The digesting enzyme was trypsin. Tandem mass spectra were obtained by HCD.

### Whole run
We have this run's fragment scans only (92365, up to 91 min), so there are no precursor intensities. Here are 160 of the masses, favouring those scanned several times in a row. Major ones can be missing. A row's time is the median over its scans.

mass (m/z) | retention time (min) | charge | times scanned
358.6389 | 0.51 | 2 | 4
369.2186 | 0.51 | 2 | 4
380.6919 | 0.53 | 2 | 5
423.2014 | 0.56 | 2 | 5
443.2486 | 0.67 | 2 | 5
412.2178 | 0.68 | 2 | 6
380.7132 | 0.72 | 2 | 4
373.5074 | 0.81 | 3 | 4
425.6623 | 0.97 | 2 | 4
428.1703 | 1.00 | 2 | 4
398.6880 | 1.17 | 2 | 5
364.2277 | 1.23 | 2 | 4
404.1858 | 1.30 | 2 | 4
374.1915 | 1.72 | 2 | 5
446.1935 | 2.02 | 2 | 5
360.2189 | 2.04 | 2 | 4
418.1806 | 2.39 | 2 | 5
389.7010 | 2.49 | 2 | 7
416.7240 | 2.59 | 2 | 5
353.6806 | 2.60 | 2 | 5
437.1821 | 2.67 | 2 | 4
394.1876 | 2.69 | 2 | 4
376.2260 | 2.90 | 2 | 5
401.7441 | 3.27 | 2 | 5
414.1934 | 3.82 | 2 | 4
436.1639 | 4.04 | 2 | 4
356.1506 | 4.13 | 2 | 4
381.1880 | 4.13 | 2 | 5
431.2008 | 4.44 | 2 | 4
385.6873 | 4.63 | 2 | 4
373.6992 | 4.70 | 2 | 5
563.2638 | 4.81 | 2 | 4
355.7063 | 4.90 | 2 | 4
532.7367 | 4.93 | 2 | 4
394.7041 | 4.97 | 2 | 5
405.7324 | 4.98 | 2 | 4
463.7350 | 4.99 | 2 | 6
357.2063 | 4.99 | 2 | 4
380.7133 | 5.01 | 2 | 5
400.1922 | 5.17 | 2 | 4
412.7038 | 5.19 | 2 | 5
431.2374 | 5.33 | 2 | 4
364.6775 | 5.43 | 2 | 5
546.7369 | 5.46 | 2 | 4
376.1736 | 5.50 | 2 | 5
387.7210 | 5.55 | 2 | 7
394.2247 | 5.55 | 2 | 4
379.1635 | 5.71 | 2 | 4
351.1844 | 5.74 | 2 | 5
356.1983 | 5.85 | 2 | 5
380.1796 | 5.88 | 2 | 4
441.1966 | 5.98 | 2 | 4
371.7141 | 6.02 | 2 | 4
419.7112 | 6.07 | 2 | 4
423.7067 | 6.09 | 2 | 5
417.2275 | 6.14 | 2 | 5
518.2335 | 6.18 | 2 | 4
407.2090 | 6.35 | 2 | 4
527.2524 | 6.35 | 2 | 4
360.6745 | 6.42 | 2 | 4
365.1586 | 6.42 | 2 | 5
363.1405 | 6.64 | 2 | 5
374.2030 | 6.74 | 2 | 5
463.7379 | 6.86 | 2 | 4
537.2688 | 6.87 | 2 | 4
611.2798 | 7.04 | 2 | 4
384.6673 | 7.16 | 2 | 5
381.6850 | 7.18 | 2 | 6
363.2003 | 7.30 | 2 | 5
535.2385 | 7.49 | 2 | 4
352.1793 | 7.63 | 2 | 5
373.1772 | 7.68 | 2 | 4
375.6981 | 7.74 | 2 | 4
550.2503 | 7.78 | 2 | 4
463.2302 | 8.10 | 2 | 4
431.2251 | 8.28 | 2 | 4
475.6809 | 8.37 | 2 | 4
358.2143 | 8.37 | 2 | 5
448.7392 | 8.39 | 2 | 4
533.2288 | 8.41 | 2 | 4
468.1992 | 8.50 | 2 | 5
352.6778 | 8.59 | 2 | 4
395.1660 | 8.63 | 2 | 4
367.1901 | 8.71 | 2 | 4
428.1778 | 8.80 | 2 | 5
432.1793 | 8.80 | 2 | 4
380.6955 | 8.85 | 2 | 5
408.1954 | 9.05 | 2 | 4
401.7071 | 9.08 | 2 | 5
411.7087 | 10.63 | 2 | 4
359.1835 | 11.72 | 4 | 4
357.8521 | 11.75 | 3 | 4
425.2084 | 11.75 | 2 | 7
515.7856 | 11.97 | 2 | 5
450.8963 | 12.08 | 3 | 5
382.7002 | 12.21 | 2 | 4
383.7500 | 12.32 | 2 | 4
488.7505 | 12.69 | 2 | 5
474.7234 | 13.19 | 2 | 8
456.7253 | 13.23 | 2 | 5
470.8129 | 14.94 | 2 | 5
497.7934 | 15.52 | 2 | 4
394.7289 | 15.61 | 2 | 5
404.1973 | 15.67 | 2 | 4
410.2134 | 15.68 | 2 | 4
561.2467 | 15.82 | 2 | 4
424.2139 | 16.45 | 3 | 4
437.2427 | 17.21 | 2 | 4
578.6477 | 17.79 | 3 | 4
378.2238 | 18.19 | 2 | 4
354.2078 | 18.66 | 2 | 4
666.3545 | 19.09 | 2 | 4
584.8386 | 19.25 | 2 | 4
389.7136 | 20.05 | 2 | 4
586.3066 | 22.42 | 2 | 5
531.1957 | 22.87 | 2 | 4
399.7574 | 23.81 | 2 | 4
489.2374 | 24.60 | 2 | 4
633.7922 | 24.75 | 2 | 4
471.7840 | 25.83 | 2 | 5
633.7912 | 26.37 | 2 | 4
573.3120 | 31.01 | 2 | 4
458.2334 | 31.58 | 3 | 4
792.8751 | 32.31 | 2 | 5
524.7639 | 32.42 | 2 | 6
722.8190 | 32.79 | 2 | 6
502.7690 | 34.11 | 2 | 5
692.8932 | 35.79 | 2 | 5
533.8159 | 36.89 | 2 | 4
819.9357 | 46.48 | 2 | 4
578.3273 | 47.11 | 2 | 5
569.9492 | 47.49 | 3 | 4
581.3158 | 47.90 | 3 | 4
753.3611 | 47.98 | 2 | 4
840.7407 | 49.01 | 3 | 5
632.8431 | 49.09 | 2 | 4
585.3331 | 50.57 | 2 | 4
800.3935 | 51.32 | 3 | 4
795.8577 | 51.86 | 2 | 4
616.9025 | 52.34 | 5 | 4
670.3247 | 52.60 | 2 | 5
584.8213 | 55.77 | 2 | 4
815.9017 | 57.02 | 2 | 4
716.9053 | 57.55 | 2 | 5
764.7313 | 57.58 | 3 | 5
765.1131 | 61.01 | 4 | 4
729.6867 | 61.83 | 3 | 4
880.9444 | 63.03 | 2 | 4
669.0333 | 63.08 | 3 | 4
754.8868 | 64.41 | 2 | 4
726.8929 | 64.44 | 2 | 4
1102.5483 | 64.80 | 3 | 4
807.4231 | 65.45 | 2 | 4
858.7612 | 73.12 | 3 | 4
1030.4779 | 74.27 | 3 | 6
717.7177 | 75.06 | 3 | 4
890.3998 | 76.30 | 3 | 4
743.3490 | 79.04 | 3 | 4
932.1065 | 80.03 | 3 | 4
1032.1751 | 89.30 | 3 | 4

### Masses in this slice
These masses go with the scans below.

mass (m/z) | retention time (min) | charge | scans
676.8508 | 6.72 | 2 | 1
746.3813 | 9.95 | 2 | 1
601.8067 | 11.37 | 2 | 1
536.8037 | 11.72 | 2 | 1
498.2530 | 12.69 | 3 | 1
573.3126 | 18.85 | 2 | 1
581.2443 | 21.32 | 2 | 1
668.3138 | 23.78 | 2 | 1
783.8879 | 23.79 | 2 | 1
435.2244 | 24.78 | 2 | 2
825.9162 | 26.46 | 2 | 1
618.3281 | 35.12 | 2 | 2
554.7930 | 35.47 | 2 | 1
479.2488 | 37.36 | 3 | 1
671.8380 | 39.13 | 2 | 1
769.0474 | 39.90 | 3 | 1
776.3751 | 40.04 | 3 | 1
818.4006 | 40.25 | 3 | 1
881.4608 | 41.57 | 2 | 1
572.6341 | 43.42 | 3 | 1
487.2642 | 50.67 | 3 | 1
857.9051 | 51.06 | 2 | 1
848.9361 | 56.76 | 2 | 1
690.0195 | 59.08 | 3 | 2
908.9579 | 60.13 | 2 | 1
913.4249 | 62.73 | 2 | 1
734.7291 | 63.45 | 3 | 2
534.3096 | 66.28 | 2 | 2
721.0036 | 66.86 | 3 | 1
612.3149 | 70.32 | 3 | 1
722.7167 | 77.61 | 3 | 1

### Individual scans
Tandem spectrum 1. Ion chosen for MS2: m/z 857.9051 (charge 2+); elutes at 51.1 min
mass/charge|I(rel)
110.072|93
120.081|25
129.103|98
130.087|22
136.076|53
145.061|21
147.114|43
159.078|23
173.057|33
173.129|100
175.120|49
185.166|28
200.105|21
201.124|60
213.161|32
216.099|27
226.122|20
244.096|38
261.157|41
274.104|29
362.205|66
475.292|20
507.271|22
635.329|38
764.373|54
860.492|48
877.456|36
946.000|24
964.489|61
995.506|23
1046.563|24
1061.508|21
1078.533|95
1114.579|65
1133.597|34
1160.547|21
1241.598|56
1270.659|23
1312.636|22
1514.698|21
Explained peaks:
* 173.129 = a2
* 1078.533 = y9
* 964.489 = y8
* 201.124 = b2
* 1241.598 = y10
* 764.373 = y6
* 136.076 = imm Y
* 175.120 = y1
* 635.329 = y5
* 877.456 = y7
* 274.104 = SDA internal
* 120.081 = imm F
* 1312.636 = y11
* 507.271 = y4
* 1514.698 = y13
* 1061.508 = y9-NH3
* 200.105 = QA internal
Interpretation: SLSDAYNSLEQANFR
Est. probability: 99%

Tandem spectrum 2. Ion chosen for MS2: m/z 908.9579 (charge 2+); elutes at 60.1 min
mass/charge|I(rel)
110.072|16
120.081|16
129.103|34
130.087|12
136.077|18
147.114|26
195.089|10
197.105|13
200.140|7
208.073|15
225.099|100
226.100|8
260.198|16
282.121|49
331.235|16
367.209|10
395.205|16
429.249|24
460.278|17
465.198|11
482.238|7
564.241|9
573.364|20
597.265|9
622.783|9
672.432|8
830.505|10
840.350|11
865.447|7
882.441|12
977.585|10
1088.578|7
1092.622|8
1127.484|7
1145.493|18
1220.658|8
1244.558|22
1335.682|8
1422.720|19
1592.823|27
Explained peaks:
* 225.099 = b2
* 282.121 = b3
* 129.103 = y1-H2O
* 1592.823 = y15
* 147.114 = y1
* 1244.558 = b12
* 573.364 = y5
* 1422.720 = y13
* 1145.493 = b11
* 460.278 = y4
* 120.081 = imm F
* 331.235 = y3
* 395.205 = b4
* 110.072 = imm H
* 260.198 = y2
* 197.105 = a2
* 130.087 = y1-NH3
* 840.350 = b8
* 195.089 = HG internal
* 367.209 = a4
* 830.505 = y8
* 564.241 = b11-H2O++
* 622.783 = b12++
* 597.265 = b6
* 1335.682 = y12
* 672.432 = y6
* 1220.658 = y11
* 865.447 = y16++
* 1127.484 = b11-H2O
* 482.238 = b5
Interpretation: SHGLSDQDFSAVIEALK
Est. probability: 99%

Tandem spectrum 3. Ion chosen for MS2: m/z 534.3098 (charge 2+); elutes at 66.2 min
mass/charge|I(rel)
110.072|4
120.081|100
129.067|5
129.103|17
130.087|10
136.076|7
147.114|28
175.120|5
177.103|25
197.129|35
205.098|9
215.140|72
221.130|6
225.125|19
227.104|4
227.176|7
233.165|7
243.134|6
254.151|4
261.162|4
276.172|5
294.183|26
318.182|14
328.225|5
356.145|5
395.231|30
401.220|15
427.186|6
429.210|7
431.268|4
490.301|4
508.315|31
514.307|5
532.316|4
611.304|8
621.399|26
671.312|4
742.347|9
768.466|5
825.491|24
Explained peaks:
* 120.081 = imm F
* 215.140 = a2
* 508.315 = y4
* 395.231 = y3
* 147.114 = y1
* 294.183 = y2
* 621.399 = y5
* 177.103 = GF-CO internal
* 825.491 = y7
* 225.125 = b2-H2O
* 129.103 = y1-H2O
* 318.182 = LGF internal
* 130.087 = y1-NH3
* 205.098 = GF internal
* 233.165 = FI-CO internal
* 227.176 = IL internal
* 243.134 = b2
* 276.172 = y2-H2O
* 328.225 = ILT internal
* 768.466 = y6
* 431.268 = LGFI internal
* 490.301 = y4-H2O
* 261.162 = FI internal
Interpretation: ELGFILTFK
Est. probability: 99%

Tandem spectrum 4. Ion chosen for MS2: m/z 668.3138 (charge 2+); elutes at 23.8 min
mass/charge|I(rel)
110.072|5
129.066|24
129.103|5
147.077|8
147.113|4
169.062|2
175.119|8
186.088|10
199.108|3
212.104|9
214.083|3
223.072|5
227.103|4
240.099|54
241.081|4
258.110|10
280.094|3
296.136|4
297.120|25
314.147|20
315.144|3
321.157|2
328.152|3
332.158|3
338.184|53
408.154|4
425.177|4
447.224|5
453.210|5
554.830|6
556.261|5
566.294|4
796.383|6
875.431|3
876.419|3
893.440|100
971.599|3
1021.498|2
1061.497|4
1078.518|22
Explained peaks:
* 893.440 = y7
* 240.099 = b2-H2O
* 338.184 = y2
* 297.120 = b3-H2O
* 1078.518 = y9
* 314.147 = QGQ internal
* 186.088 = QG internal
* 258.110 = b2
* 175.119 = y1
* 796.383 = y6
* 556.261 = PETLD internal
* 453.210 = y3
* 447.224 = y7++
* 227.103 = PE internal
* 425.177 = b4-H2O
* 1061.497 = y9-NH3
* 241.081 = b2-NH3
* 566.294 = y4
* 876.419 = y7-NH3
* 328.152 = PET internal
* 199.108 = PE-CO internal
* 875.431 = y7-H2O
* 321.157 = y2-NH3
* 1021.498 = y8
Interpretation: EQGQPETLDYR
Est. probability: 99%

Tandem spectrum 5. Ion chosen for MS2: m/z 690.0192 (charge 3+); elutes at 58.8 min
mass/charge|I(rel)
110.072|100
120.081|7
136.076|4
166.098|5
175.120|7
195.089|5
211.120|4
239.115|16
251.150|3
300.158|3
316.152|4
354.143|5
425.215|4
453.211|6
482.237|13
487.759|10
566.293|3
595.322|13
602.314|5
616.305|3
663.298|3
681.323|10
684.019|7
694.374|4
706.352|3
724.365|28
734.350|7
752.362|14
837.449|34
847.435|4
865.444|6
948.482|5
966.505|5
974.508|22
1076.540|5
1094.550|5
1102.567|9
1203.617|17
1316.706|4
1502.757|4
Explained peaks:
* 110.072 = imm H
* 837.449 = y7
* 724.365 = y6
* 974.508 = y8
* 1203.617 = y10
* 239.115 = b2
* 752.362 = b7
* 595.322 = y5
* 482.237 = y4
* 487.759 = y8++
* 681.323 = b6
* 1102.567 = y9
* 684.019 = p-H2O+++
* 175.120 = y1
* 734.350 = b7-H2O
* 865.444 = b8
* 453.211 = b4
* 602.314 = y10++
* 1094.550 = b10
* 1076.540 = b10-H2O
* 354.143 = b3
* 948.482 = b9-H2O
* 136.076 = imm Y
* 1502.757 = y13
* 316.152 = TDV internal
* 694.374 = y12++
* 847.435 = b8-H2O
* 1316.706 = y11
* 211.120 = a2
* 425.215 = y3
* 251.150 = HL internal
* 300.158 = LDA internal
* 566.293 = b5
* 706.352 = y6-H2O
* 616.305 = b11++
Interpretation: HTDVLDAITQHLEIGSYR
Est. probability: 99%

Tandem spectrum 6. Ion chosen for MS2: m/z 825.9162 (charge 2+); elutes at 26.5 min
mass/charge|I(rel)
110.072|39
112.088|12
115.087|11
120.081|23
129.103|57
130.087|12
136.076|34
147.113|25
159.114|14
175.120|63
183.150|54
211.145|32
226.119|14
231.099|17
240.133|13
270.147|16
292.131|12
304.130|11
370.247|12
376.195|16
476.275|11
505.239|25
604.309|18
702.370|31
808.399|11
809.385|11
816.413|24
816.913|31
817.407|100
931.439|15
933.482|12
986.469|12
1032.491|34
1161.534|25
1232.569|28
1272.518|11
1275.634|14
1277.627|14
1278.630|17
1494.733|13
Explained peaks:
* 817.407 = p-NH3++
* 175.120 = y1
* 816.913 = p-H2O++
* 505.239 = y4
* 120.081 = imm F
* 604.309 = y5
* 376.195 = y3
* 1275.634 = b11
* 1494.733 = y13
* 112.088 = imm R-NH3
* 933.482 = b8
Interpretation: RFSSINVENVESNR
Est. probability: 90%

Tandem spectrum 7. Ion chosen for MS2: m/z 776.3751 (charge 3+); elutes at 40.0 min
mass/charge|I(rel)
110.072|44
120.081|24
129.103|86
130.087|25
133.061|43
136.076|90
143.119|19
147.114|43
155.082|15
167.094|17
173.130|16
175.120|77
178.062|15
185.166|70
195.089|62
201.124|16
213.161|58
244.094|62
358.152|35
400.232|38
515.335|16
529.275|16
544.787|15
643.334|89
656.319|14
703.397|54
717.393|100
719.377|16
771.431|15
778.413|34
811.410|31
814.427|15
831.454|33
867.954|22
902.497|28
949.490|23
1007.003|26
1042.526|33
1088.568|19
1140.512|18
Explained peaks:
* 136.076 = imm Y
* 643.334 = y5
* 175.120 = y1
* 244.094 = b2
* 110.072 = imm H
* 1042.526 = y18++
* 811.410 = y14++
* 1007.003 = y17++
* 949.490 = y16++
* 867.954 = y15++
* 1088.568 = y9
* 544.787 = y9++
* 771.431 = y6
Interpretation: DQADYISVPVEGPYKPAHYR, carrying a sodium ion in place of a proton (+21.982 Da) at an undetermined site
Est. probability: 40%

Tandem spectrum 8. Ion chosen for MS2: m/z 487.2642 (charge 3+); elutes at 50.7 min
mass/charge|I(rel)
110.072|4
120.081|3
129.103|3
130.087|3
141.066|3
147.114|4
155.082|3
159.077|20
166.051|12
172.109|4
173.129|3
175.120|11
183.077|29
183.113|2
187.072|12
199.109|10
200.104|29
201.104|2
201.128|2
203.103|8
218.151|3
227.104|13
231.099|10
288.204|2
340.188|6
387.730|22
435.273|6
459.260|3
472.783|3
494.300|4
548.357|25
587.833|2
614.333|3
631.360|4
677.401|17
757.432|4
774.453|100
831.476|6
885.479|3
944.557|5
Explained peaks:
* 159.077 = a2
* 187.072 = b2
* 831.476 = y7
* 944.557 = y8
* 631.360 = y5
* 110.072 = imm H
* 147.114 = y1
* 494.300 = y4
* 614.333 = y5-NH3
* 129.103 = y1-H2O
* 130.087 = y1-NH3
* 218.151 = y2
* 472.783 = y8++
* 587.833 = y10++
Interpretation: DAVTELSLHYLAK
Est. probability: 99%

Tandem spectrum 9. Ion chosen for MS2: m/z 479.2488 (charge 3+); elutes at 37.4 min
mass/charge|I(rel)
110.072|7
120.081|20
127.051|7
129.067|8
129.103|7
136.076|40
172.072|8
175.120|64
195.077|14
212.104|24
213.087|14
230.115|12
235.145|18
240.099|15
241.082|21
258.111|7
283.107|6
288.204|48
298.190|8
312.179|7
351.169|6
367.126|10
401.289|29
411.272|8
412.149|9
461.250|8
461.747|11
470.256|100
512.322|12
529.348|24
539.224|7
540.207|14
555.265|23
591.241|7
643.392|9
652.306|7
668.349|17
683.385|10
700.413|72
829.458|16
Explained peaks:
* 175.120 = y1
* 136.076 = imm Y
* 555.265 = y5
* 120.081 = imm F
* 235.145 = a2
* 668.349 = y6
* 110.072 = imm H
* 312.179 = y2
Interpretation: YVTGFSIIGGEHR
Est. probability: 90%

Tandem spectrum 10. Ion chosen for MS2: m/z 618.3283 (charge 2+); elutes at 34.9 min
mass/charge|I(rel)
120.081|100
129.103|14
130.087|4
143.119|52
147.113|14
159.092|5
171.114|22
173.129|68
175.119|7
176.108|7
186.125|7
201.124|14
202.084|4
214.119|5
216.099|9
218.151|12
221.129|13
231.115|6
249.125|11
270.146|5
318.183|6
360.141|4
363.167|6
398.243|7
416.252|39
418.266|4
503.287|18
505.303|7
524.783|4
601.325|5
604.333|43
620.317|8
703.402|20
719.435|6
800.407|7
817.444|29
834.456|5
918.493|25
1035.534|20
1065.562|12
Explained peaks:
* 173.129 = a2
* 817.444 = y8-NH3
* 1035.534 = y10
* 201.124 = b2
* 147.113 = y1
* 129.103 = y1-H2O
* 218.151 = y2
* 505.303 = y5
* 719.435 = y7
* 834.456 = y8
* 270.146 = b3-H2O
* 130.087 = y1-NH3
* 418.266 = y4
Interpretation: SISNDTLSSLAK
Est. probability: 99%
Further peaks fit a co-eluting peptide: GIFTNVTSPTAK/2 at m/z 618.33, with b2 171.114, b3 318.183, y4 416.252, y5 503.287, y6 604.333, y7 703.402, y9 918.493, y10 1065.562

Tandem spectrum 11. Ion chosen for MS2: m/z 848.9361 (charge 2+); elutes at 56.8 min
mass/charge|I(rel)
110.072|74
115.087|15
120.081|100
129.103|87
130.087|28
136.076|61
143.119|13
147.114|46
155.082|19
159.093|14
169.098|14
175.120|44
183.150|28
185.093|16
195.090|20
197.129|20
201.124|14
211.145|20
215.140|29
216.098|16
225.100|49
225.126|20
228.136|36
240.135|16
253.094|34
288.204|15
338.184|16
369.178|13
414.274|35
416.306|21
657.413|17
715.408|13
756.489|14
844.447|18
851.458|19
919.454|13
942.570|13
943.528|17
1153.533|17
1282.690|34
Explained peaks:
* 129.103 = y1-H2O
* 110.072 = imm H
* 225.100 = a2
* 147.114 = y1
* 253.094 = b2
* 130.087 = y1-NH3
Interpretation: DHTDQNIVIMLVGNK
Est. probability: 50%

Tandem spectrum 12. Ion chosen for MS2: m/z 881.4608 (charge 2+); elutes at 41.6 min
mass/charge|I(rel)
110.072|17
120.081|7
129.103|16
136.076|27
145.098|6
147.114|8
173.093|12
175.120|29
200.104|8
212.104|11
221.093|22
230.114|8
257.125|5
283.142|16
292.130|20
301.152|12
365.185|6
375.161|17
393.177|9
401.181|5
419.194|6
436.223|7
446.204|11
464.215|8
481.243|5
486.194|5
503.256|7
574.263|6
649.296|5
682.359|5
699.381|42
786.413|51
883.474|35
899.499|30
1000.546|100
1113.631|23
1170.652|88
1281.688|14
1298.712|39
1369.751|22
Explained peaks:
* 1000.546 = y9
* 1170.652 = y11
* 786.413 = y7
* 699.381 = y6
* 1298.712 = y12
* 899.499 = y8
* 175.120 = y1
* 136.076 = imm Y
* 1113.631 = y10
* 221.093 = b2
* 1369.751 = y13
* 292.130 = b3
* 283.142 = TAQ-H2O internal
* 1281.688 = y12-NH3
* 301.152 = TAQ internal
* 173.093 = AT internal
* 212.104 = GAT-H2O internal
* 446.204 = b5-H2O
* 393.177 = b4
* 200.104 = AQ internal
* 464.215 = b5
* 230.114 = GAT internal
* 503.256 = y4
* 436.223 = a5
* 574.263 = b6-H2O
* 145.098 = AT-CO internal
* 365.185 = a4
* 257.125 = AQG internal
* 682.359 = y6-NH3
* 649.296 = b7
Interpretation: YGATAQGITLSPVQAER
Est. probability: 99%

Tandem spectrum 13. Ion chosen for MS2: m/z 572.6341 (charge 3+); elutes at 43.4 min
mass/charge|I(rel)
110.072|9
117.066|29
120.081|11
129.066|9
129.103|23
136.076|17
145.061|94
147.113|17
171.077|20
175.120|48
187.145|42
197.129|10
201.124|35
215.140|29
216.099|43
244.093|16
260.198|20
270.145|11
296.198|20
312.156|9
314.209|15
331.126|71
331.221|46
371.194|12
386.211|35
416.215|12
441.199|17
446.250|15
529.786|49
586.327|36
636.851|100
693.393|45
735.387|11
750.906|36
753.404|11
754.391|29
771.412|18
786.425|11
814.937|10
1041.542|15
Explained peaks:
* 636.851 = y11++
* 145.061 = b2
* 331.126 = b4
* 529.786 = y9++
* 175.120 = y1
* 331.221 = y2
* 693.393 = y12++
* 216.099 = b3
* 187.145 = IT-CO internal
* 586.327 = y10++
* 750.906 = y13++
* 201.124 = IS internal
* 386.211 = y6++
* 754.391 = y6-NH3
* 215.140 = IT internal
* 117.066 = a2
* 771.412 = y6
* 441.199 = PIDD internal
* 244.093 = GAD internal
* 446.250 = y3
* 1041.542 = y9-NH3
* 786.425 = y14++
* 753.404 = y6-H2O
* 197.129 = IT-H2O internal
* 814.937 = y15++
* 129.066 = GA internal
Interpretation: SGADITISSLPIDDRR
Est. probability: 99%

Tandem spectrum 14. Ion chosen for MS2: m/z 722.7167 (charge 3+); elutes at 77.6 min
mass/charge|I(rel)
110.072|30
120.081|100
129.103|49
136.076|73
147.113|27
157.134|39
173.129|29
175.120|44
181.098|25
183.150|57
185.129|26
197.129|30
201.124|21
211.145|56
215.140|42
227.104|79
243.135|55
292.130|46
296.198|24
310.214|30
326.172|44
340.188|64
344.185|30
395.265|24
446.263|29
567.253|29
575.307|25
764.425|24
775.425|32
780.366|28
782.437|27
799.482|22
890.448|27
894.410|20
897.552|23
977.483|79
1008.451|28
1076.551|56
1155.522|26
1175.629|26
Explained peaks:
* 120.081 = imm F
* 136.076 = imm Y
* 292.130 = b2
* 175.120 = y1
* 310.214 = LPV internal
* 567.253 = y5
* 1008.451 = y10
* 780.366 = y8
* 1155.522 = y11
* 296.198 = PVV internal
* 395.265 = PVVV internal
* 894.410 = y9
Interpretation: YQLPVVVIVFNNGGVYGGDR
Est. probability: 90%
Further peaks fit a co-eluting peptide: IETVPELPLVVSDSIEGIEK/3 at m/z 723.07, with y1 147.113, b2 243.135, b3 344.185, y4 446.263, y5 575.307, y7 775.425, b7 782.437, y8 890.448, y9 977.483, y10 1076.551

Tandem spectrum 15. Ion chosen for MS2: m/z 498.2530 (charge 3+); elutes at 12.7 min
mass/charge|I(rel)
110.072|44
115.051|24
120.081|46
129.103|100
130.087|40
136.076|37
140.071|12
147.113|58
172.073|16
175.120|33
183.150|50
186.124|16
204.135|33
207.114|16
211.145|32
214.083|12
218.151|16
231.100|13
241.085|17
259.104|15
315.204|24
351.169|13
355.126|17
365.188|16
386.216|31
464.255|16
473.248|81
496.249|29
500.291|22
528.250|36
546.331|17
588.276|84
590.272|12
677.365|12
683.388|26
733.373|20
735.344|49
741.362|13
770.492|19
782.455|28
Explained peaks:
* 129.103 = y1-H2O
* 147.113 = y1
* 120.081 = imm F
* 130.087 = y1-NH3
* 315.204 = y3
* 733.373 = b7
* 218.151 = y2
Interpretation: RGFVASN(deam)SKDDPAK
Est. probability: 40%

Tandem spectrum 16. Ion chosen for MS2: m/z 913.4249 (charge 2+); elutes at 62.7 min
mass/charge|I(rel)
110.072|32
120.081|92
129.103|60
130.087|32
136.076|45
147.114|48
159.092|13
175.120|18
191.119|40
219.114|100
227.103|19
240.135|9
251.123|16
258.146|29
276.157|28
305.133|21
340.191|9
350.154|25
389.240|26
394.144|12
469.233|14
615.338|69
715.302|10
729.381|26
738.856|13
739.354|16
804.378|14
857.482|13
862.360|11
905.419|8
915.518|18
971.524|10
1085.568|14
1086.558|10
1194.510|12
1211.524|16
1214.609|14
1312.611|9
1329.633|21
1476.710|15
Explained peaks:
* 219.114 = b2
* 120.081 = imm F
* 615.338 = y5
* 129.103 = y1-H2O
* 147.114 = y1
* 191.119 = a2
* 130.087 = y1-NH3
* 258.146 = y2-H2O
* 276.157 = y2
* 729.381 = y6
* 389.240 = y3
* 350.154 = b3
* 1329.633 = y11
* 227.103 = PE internal
* 1211.524 = b10
* 739.354 = y12++ isotope
* 1476.710 = y12
* 1085.568 = y9
* 1214.609 = y10
* 804.378 = y13++
* 469.233 = PELE internal
* 738.856 = y12++
* 857.482 = y7
* 394.144 = MFD internal
* 971.524 = y8
* 340.191 = PEL internal
* 1312.611 = y11-NH3
Interpretation: FAMFDENNKNPELEK
Est. probability: 99%

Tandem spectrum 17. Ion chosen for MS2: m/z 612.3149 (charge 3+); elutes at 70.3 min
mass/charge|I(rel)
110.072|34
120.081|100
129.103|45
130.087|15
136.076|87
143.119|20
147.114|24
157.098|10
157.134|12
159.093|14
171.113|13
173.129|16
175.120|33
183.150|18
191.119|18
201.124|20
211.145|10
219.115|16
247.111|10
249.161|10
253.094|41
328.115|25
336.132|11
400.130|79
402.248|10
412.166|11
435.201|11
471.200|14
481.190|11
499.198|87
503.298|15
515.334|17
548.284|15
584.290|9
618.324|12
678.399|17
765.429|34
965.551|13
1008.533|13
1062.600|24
Explained peaks:
* 120.081 = imm F
* 136.076 = imm Y
* 765.429 = y6
* 175.120 = y1
* 328.115 = PDD internal
* 1062.600 = y9
* 191.119 = a2
* 515.334 = y4
* 678.399 = y5
* 219.115 = b2
* 965.551 = y8
* 402.248 = y3
Interpretation: AFNPDDIPSLSYLNLR
Est. probability: 99%

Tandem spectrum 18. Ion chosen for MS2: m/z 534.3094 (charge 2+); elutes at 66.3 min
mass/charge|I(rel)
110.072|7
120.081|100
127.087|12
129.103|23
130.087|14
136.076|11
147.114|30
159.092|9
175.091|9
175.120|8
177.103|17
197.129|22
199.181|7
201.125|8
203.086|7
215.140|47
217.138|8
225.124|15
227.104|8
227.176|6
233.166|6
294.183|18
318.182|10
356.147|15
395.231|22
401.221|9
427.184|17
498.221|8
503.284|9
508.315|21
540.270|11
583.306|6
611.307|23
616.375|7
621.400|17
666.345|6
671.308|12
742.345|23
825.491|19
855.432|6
Same precursor as scan 3 and at about the same time. Recurring here: that scan's y1, y2, y3, y4, y5 and y7.
Explained peaks:
* 120.081 = imm F
* 215.140 = a2
* 147.114 = y1
* 129.103 = y1-H2O
* 395.231 = y3
* 508.315 = y4
* 825.491 = y7
* 294.183 = y2
* 621.400 = y5
* 225.124 = b2-H2O
* 130.087 = y1-NH3
* 318.182 = LGF internal
* 199.181 = IL-CO internal
* 227.176 = IL internal
Interpretation: ELGFILTFK
Est. probability: 99%

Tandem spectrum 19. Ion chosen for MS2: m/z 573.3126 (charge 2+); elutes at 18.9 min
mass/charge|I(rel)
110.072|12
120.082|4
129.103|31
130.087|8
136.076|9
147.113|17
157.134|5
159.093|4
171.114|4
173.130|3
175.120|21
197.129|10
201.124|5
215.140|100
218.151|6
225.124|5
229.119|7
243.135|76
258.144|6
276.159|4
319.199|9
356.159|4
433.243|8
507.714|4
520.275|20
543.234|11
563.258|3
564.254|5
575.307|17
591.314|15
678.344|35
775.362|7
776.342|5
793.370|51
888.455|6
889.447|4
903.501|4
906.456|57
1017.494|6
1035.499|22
Explained peaks:
* 215.140 = a2
* 243.135 = b2
* 129.103 = y1-H2O
* 147.113 = y1
* 591.314 = y5
* 130.087 = y1-NH3
* 258.144 = y2-NH3
* 225.124 = b2-H2O
* 903.501 = y8
Interpretation: EIAQLSQTQK
Est. probability: 90%

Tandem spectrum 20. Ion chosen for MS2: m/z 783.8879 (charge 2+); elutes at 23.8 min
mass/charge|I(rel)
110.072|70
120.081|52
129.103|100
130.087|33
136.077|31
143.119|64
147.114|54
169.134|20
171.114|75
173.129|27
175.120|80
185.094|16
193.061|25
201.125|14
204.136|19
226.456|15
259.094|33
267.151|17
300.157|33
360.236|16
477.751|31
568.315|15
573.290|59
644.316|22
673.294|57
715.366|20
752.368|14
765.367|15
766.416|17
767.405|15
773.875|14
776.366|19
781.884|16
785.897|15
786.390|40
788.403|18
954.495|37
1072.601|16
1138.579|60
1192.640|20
Explained peaks:
* 129.103 = y1-H2O
* 171.114 = b2
* 143.119 = a2
* 1138.579 = y12
* 573.290 = y5
* 147.114 = y1
* 954.495 = y10
* 300.157 = b3
* 130.087 = y1-NH3
* 259.094 = EE internal
* 477.751 = y10++
* 715.366 = y7
* 185.094 = PS internal
Interpretation: AVEEPSPAAAAPAEEK
Est. probability: 99%

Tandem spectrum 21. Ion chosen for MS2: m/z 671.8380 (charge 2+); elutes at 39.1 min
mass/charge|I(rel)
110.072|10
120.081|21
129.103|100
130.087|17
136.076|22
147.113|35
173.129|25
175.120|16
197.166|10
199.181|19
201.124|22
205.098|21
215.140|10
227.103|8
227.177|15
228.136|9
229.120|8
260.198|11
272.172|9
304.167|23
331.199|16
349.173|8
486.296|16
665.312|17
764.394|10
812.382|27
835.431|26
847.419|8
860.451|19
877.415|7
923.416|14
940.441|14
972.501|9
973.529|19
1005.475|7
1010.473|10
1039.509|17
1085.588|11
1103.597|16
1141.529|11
Explained peaks:
* 129.103 = y1-H2O
* 147.113 = y1
* 812.382 = y8
* 304.167 = b3
* 205.098 = b2
* 120.081 = imm F
* 665.312 = y7
* 130.087 = y1-NH3
* 1039.509 = y10
* 923.416 = y9-NH3
* 940.441 = y9
* 349.173 = y3
Interpretation: FGVVQFSGTASDK
Est. probability: 99%

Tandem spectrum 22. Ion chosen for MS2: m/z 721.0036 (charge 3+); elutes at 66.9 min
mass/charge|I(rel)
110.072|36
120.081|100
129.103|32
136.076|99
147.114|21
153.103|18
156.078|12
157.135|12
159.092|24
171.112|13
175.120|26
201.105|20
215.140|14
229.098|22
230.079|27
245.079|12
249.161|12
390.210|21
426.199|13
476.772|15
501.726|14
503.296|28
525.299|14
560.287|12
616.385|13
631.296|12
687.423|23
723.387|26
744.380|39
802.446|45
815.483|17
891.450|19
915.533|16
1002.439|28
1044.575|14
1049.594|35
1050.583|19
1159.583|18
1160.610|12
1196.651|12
Explained peaks:
* 129.103 = y1-H2O
* 1002.439 = y9
* 230.079 = b2
* 159.092 = imm W
* 147.114 = y1
* 501.726 = y9++
* 426.199 = b4-H2O
Interpretation: DNLTLWTSDLPEDAEDAQK
Est. probability: 60%

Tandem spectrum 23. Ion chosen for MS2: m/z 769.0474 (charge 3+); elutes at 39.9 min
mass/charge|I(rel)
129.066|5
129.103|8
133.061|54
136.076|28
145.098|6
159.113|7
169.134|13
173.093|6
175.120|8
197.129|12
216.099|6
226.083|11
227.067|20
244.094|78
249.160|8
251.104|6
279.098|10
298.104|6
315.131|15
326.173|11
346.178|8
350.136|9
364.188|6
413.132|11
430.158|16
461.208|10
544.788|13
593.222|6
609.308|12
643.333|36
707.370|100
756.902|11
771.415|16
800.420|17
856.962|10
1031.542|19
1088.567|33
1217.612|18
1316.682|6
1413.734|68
Explained peaks:
* 707.370 = y12++
* 244.094 = b2
* 1413.734 = y12
* 643.333 = y5
* 1088.567 = y9
* 136.076 = imm Y
* 227.067 = b2-NH3
* 1031.542 = y8
* 1217.612 = y10
* 800.420 = y14++
* 430.158 = b4
* 315.131 = b3
* 169.134 = VP-CO internal
* 544.788 = y9++
* 197.129 = VP internal
* 609.308 = y10++
* 413.132 = b4-NH3
* 756.902 = y13++
* 326.173 = PVE internal
* 226.083 = b2-H2O
* 279.098 = DY internal
* 856.962 = y15++
* 350.136 = ADY internal
* 175.120 = y1
* 346.178 = YIS-H2O internal
* 298.104 = b3-NH3
* 593.222 = b5
* 216.099 = a2
* 251.104 = DY-CO internal
* 1316.682 = y11
* 364.188 = YIS internal
Interpretation: DQADYISVPVEGPYKPAHYR
Est. probability: 99%

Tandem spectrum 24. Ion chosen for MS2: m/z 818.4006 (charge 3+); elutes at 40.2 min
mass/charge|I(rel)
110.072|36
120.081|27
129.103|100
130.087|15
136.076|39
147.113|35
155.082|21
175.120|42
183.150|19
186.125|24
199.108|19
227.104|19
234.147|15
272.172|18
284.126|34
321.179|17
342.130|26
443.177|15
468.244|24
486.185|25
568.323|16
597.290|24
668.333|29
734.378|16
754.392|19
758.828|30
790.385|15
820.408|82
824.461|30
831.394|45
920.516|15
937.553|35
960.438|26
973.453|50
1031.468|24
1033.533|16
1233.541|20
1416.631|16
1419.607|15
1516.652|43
Explained peaks:
* 129.103 = y1-H2O
* 831.394 = y7
* 1516.652 = y14
* 136.076 = imm Y
* 937.553 = b9
* 147.113 = y1
* 284.126 = PGE internal
* 824.461 = b8
* 758.828 = y14++
* 668.333 = y6
* 120.081 = imm F
* 960.438 = y8
* 486.185 = PGESD internal
* 186.125 = b2
* 1031.468 = y9
* 468.244 = y4
* 597.290 = y5
* 155.082 = PG internal
* 1233.541 = y11
* 321.179 = y3
* 920.516 = b9-NH3
* 130.087 = y1-NH3
* 234.147 = y2
* 1419.607 = y13
Interpretation: GKAPITQQLPGESDAEYAEFSSK
Est. probability: 99%

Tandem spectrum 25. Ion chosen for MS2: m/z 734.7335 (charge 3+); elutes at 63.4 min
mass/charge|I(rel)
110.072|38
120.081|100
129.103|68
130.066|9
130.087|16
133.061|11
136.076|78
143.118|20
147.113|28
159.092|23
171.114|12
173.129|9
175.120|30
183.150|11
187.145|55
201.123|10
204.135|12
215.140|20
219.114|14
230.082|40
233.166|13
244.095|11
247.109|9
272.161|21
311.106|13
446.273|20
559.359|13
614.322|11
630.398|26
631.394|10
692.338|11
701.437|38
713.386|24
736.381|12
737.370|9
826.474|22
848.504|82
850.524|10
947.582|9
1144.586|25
Explained peaks:
* 120.081 = imm F
* 848.504 = y8
* 701.437 = y7
* 175.120 = y1
* 630.398 = y6
* 713.386 = b6
* 826.474 = b7
* 272.161 = LGT internal
* 446.273 = y4
* 559.359 = y5
* 614.322 = b5
* 947.582 = y9
Interpretation: KDEQLVISNNNVFAALGTLR
Est. probability: 99%

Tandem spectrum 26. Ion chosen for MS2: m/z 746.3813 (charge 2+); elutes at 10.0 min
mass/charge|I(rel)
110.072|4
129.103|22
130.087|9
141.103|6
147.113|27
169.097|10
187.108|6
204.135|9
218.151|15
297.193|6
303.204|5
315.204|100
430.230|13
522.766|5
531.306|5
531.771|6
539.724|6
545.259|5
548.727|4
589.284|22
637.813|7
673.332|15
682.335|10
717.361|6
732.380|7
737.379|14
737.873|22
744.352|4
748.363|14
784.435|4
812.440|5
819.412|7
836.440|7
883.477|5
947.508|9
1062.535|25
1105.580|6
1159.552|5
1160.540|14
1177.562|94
Explained peaks:
* 315.204 = y3
* 1177.562 = b11
* 147.113 = y1
* 1062.535 = b10
* 589.284 = b11++
* 737.873 = p-NH3++
* 129.103 = y1-H2O
* 218.151 = y2
* 673.332 = b13++
* 737.379 = p-H2O++
* 1160.540 = b11-NH3
* 430.230 = y4
* 169.097 = PA internal
* 130.087 = y1-NH3
* 947.508 = b9
* 819.412 = b8
* 732.380 = b7
* 637.813 = b12++
* 531.771 = b10++
* 297.193 = y3-H2O
* 141.103 = PA-CO internal
* 531.306 = b5
* 545.259 = y5
* 1159.552 = b11-H2O
* 522.766 = b10-H2O++
Interpretation: RGFVASNSKDDPAK
Est. probability: 99%

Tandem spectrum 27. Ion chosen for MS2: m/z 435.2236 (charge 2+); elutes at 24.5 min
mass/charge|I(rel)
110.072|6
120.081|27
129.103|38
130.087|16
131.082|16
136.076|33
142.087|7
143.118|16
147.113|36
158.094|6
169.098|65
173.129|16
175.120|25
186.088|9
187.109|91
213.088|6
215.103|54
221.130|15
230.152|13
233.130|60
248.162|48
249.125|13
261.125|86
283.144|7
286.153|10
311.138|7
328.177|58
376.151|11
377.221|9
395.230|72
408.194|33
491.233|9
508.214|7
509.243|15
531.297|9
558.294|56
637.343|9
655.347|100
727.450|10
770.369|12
Explained peaks:
* 655.347 = y5
* 187.109 = a2
* 261.125 = PY internal
* 395.230 = y3
* 233.130 = PY-CO internal
* 328.177 = y5++
* 558.294 = y4
* 215.103 = b2
* 248.162 = y2
* 129.103 = y1-H2O
* 147.113 = y1
* 136.076 = imm Y
* 408.194 = PYF internal
* 120.081 = imm F
* 130.087 = y1-NH3
* 221.130 = FT-CO internal
* 509.243 = PYFT internal
* 230.152 = y2-H2O
* 249.125 = FT internal
* 770.369 = y6
* 376.151 = DPY internal
* 377.221 = y3-H2O
* 637.343 = y5-H2O
* 283.144 = YF-CO internal
* 311.138 = YF internal
* 213.088 = DP internal
Interpretation: VDPYFTK
Est. probability: 99%

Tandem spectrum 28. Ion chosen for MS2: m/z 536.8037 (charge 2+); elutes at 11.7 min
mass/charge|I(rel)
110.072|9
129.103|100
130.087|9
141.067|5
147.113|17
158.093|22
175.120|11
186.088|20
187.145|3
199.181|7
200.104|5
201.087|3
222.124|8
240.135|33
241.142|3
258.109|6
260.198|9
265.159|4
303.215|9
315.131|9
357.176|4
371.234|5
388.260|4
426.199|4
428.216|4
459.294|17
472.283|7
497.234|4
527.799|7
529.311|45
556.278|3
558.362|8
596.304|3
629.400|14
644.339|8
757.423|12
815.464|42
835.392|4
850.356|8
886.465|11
Explained peaks:
* 129.103 = y1-H2O
* 815.464 = y8
* 240.135 = b2-H2O
* 147.113 = y1
* 459.294 = y4
* 629.400 = y6
* 260.198 = y2
* 130.087 = y1-NH3
* 558.362 = y5
* 472.283 = y9++
* 527.799 = p-H2O++
* 258.109 = GEA internal
* 371.234 = y3-NH3
* 497.234 = b5-H2O
* 388.260 = y3
* 426.199 = b4-H2O
* 357.176 = GEAV internal
* 596.304 = b6-H2O
Interpretation: EKGEAVAQLK
Est. probability: 99%
Further peaks fit a co-eluting peptide: NAELDPEKR/2 at m/z 536.28, with y1 175.120, b2 186.088, y2 303.215, b3 315.131, b4 428.216, y4 529.311, y5 644.339, y6 757.423, y7 886.465

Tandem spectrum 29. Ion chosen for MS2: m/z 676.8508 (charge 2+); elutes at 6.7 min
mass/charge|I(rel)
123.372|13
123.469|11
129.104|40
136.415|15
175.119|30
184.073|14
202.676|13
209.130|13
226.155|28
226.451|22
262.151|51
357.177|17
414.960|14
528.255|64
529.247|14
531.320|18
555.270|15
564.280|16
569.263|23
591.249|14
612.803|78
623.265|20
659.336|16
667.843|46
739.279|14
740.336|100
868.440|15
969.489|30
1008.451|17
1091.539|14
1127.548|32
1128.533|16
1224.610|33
Explained peaks:
* 740.336 = y6
* 612.803 = y11++
* 528.255 = y4
* 262.151 = y2
* 667.843 = p-H2O++
* 1224.610 = y11
* 1127.548 = y10
* 969.489 = y8
* 175.119 = y1
* 226.155 = b2
* 357.177 = PSAT internal
* 564.280 = y10++
* 868.440 = y7
* 555.270 = y10-H2O++
* 1091.539 = b10
* 209.130 = b2-NH3
Interpretation: KPSATKPDHESR
Est. probability: 99%

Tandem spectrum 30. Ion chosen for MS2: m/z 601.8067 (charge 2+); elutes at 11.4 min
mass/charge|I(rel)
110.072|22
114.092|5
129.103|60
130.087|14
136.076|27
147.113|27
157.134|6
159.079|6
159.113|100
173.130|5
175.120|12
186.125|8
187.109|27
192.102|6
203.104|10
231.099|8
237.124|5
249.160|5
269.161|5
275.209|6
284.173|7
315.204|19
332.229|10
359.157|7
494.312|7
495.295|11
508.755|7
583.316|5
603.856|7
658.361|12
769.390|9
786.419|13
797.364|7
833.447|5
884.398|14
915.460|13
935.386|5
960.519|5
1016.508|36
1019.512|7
Explained peaks:
* 159.113 = a2
* 129.103 = y1-H2O
* 1016.508 = y8
* 187.109 = b2
* 136.076 = imm Y
* 147.113 = y1
* 315.204 = y3-NH3
* 130.087 = y1-NH3
* 786.419 = y6
* 915.460 = y7
* 658.361 = y5
* 495.295 = y4
* 332.229 = y3
* 203.104 = TE-CO internal
* 769.390 = y6-NH3
* 231.099 = TE internal
* 186.125 = GK internal
* 508.755 = y8++
* 359.157 = TEQ internal
* 275.209 = y2
Interpretation: SVTEQYYGKK
Est. probability: 99%

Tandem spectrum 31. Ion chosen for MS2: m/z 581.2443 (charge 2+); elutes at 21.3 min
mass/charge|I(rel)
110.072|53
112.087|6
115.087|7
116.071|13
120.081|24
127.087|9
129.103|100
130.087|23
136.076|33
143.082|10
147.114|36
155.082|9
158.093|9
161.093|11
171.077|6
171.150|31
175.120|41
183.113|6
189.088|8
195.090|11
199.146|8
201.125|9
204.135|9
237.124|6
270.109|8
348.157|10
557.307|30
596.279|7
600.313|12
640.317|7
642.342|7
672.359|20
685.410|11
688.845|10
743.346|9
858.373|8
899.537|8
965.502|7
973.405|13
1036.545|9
Explained peaks:
* 175.120 = y1
* 136.076 = imm Y
* 120.081 = imm F
* 973.405 = y8
* 161.093 = a2
* 158.093 = y1-NH3
* 743.346 = y6
* 858.373 = y7
* 189.088 = b2
* 596.279 = y5
* 171.077 = b2-H2O
* 112.087 = imm R-NH3
Interpretation: STDDFNYGSR
Est. probability: 99%

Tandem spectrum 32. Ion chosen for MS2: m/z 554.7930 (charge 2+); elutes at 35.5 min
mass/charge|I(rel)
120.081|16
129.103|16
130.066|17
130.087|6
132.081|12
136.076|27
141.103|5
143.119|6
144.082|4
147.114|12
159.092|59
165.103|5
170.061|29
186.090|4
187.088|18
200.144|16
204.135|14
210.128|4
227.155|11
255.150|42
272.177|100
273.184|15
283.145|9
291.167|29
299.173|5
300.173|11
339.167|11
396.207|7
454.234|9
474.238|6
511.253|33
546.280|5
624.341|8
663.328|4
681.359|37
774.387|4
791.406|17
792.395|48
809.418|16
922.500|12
Explained peaks:
* 272.177 = a2
* 159.092 = imm W
* 792.395 = y8-NH3
* 681.359 = y7
* 511.253 = y5
* 291.167 = y3
* 136.076 = imm Y
* 791.406 = y8-H2O
* 809.418 = y8
* 129.103 = y1-H2O
* 204.135 = y2
* 922.500 = y9
* 147.114 = y1
* 300.173 = b2
* 454.234 = y4
* 624.341 = y6
* 396.207 = y8-H2O++
* 130.087 = y1-NH3
* 546.280 = p-NH3++
* 299.173 = IQG internal
* 186.090 = QG internal
Interpretation: WIQGIGYSGK
Est. probability: 99%

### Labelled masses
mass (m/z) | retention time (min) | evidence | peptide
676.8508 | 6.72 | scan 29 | KPSATKPDHESR
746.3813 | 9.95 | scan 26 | RGFVASNSKDDPAK
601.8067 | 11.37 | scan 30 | SVTEQYYGKK
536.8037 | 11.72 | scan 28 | EKGEAVAQLK
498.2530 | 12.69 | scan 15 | RGFVASN(deam)SKDDPAK (only a guess)
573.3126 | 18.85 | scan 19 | EIAQLSQTQK
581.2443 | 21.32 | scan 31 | STDDFNYGSR
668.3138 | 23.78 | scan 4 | EQGQPETLDYR
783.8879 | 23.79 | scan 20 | AVEEPSPAAAAPAEEK
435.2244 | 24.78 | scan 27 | VDPYFTK
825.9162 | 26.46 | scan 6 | RFSSINVENVESNR
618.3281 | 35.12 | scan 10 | SISNDTLSSLAK
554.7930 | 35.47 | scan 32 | WIQGIGYSGK
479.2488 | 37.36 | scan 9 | YVTGFSIIGGEHR
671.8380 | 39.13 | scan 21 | FGVVQFSGTASDK
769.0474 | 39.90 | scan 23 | DQADYISVPVEGPYKPAHYR
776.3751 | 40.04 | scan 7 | DQADYISVPVEGPYKPAHYR and a sodium ion in place of a proton (+21.982 Da), position not fixed by the fragments (only a guess)
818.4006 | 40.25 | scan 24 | GKAPITQQLPGESDAEYAEFSSK
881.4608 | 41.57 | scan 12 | YGATAQGITLSPVQAER
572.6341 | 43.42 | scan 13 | SGADITISSLPIDDRR
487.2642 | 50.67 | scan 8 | DAVTELSLHYLAK
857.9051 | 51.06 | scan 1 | SLSDAYNSLEQANFR
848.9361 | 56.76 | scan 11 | DHTDQNIVIMLVGNK (uncertain)
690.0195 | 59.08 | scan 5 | HTDVLDAITQHLEIGSYR
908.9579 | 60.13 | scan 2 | SHGLSDQDFSAVIEALK
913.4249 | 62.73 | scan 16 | FAMFDENNKNPELEK
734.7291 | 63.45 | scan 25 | KDEQLVISNNNVFAALGTLR
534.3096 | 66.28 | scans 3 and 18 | ELGFILTFK
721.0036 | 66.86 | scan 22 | DNLTLWTSDLPEDAEDAQK (uncertain)
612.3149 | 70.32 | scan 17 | AFNPDDIPSLSYLNLR
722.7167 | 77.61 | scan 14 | YQLPVVVIVFNNGGVYGGDR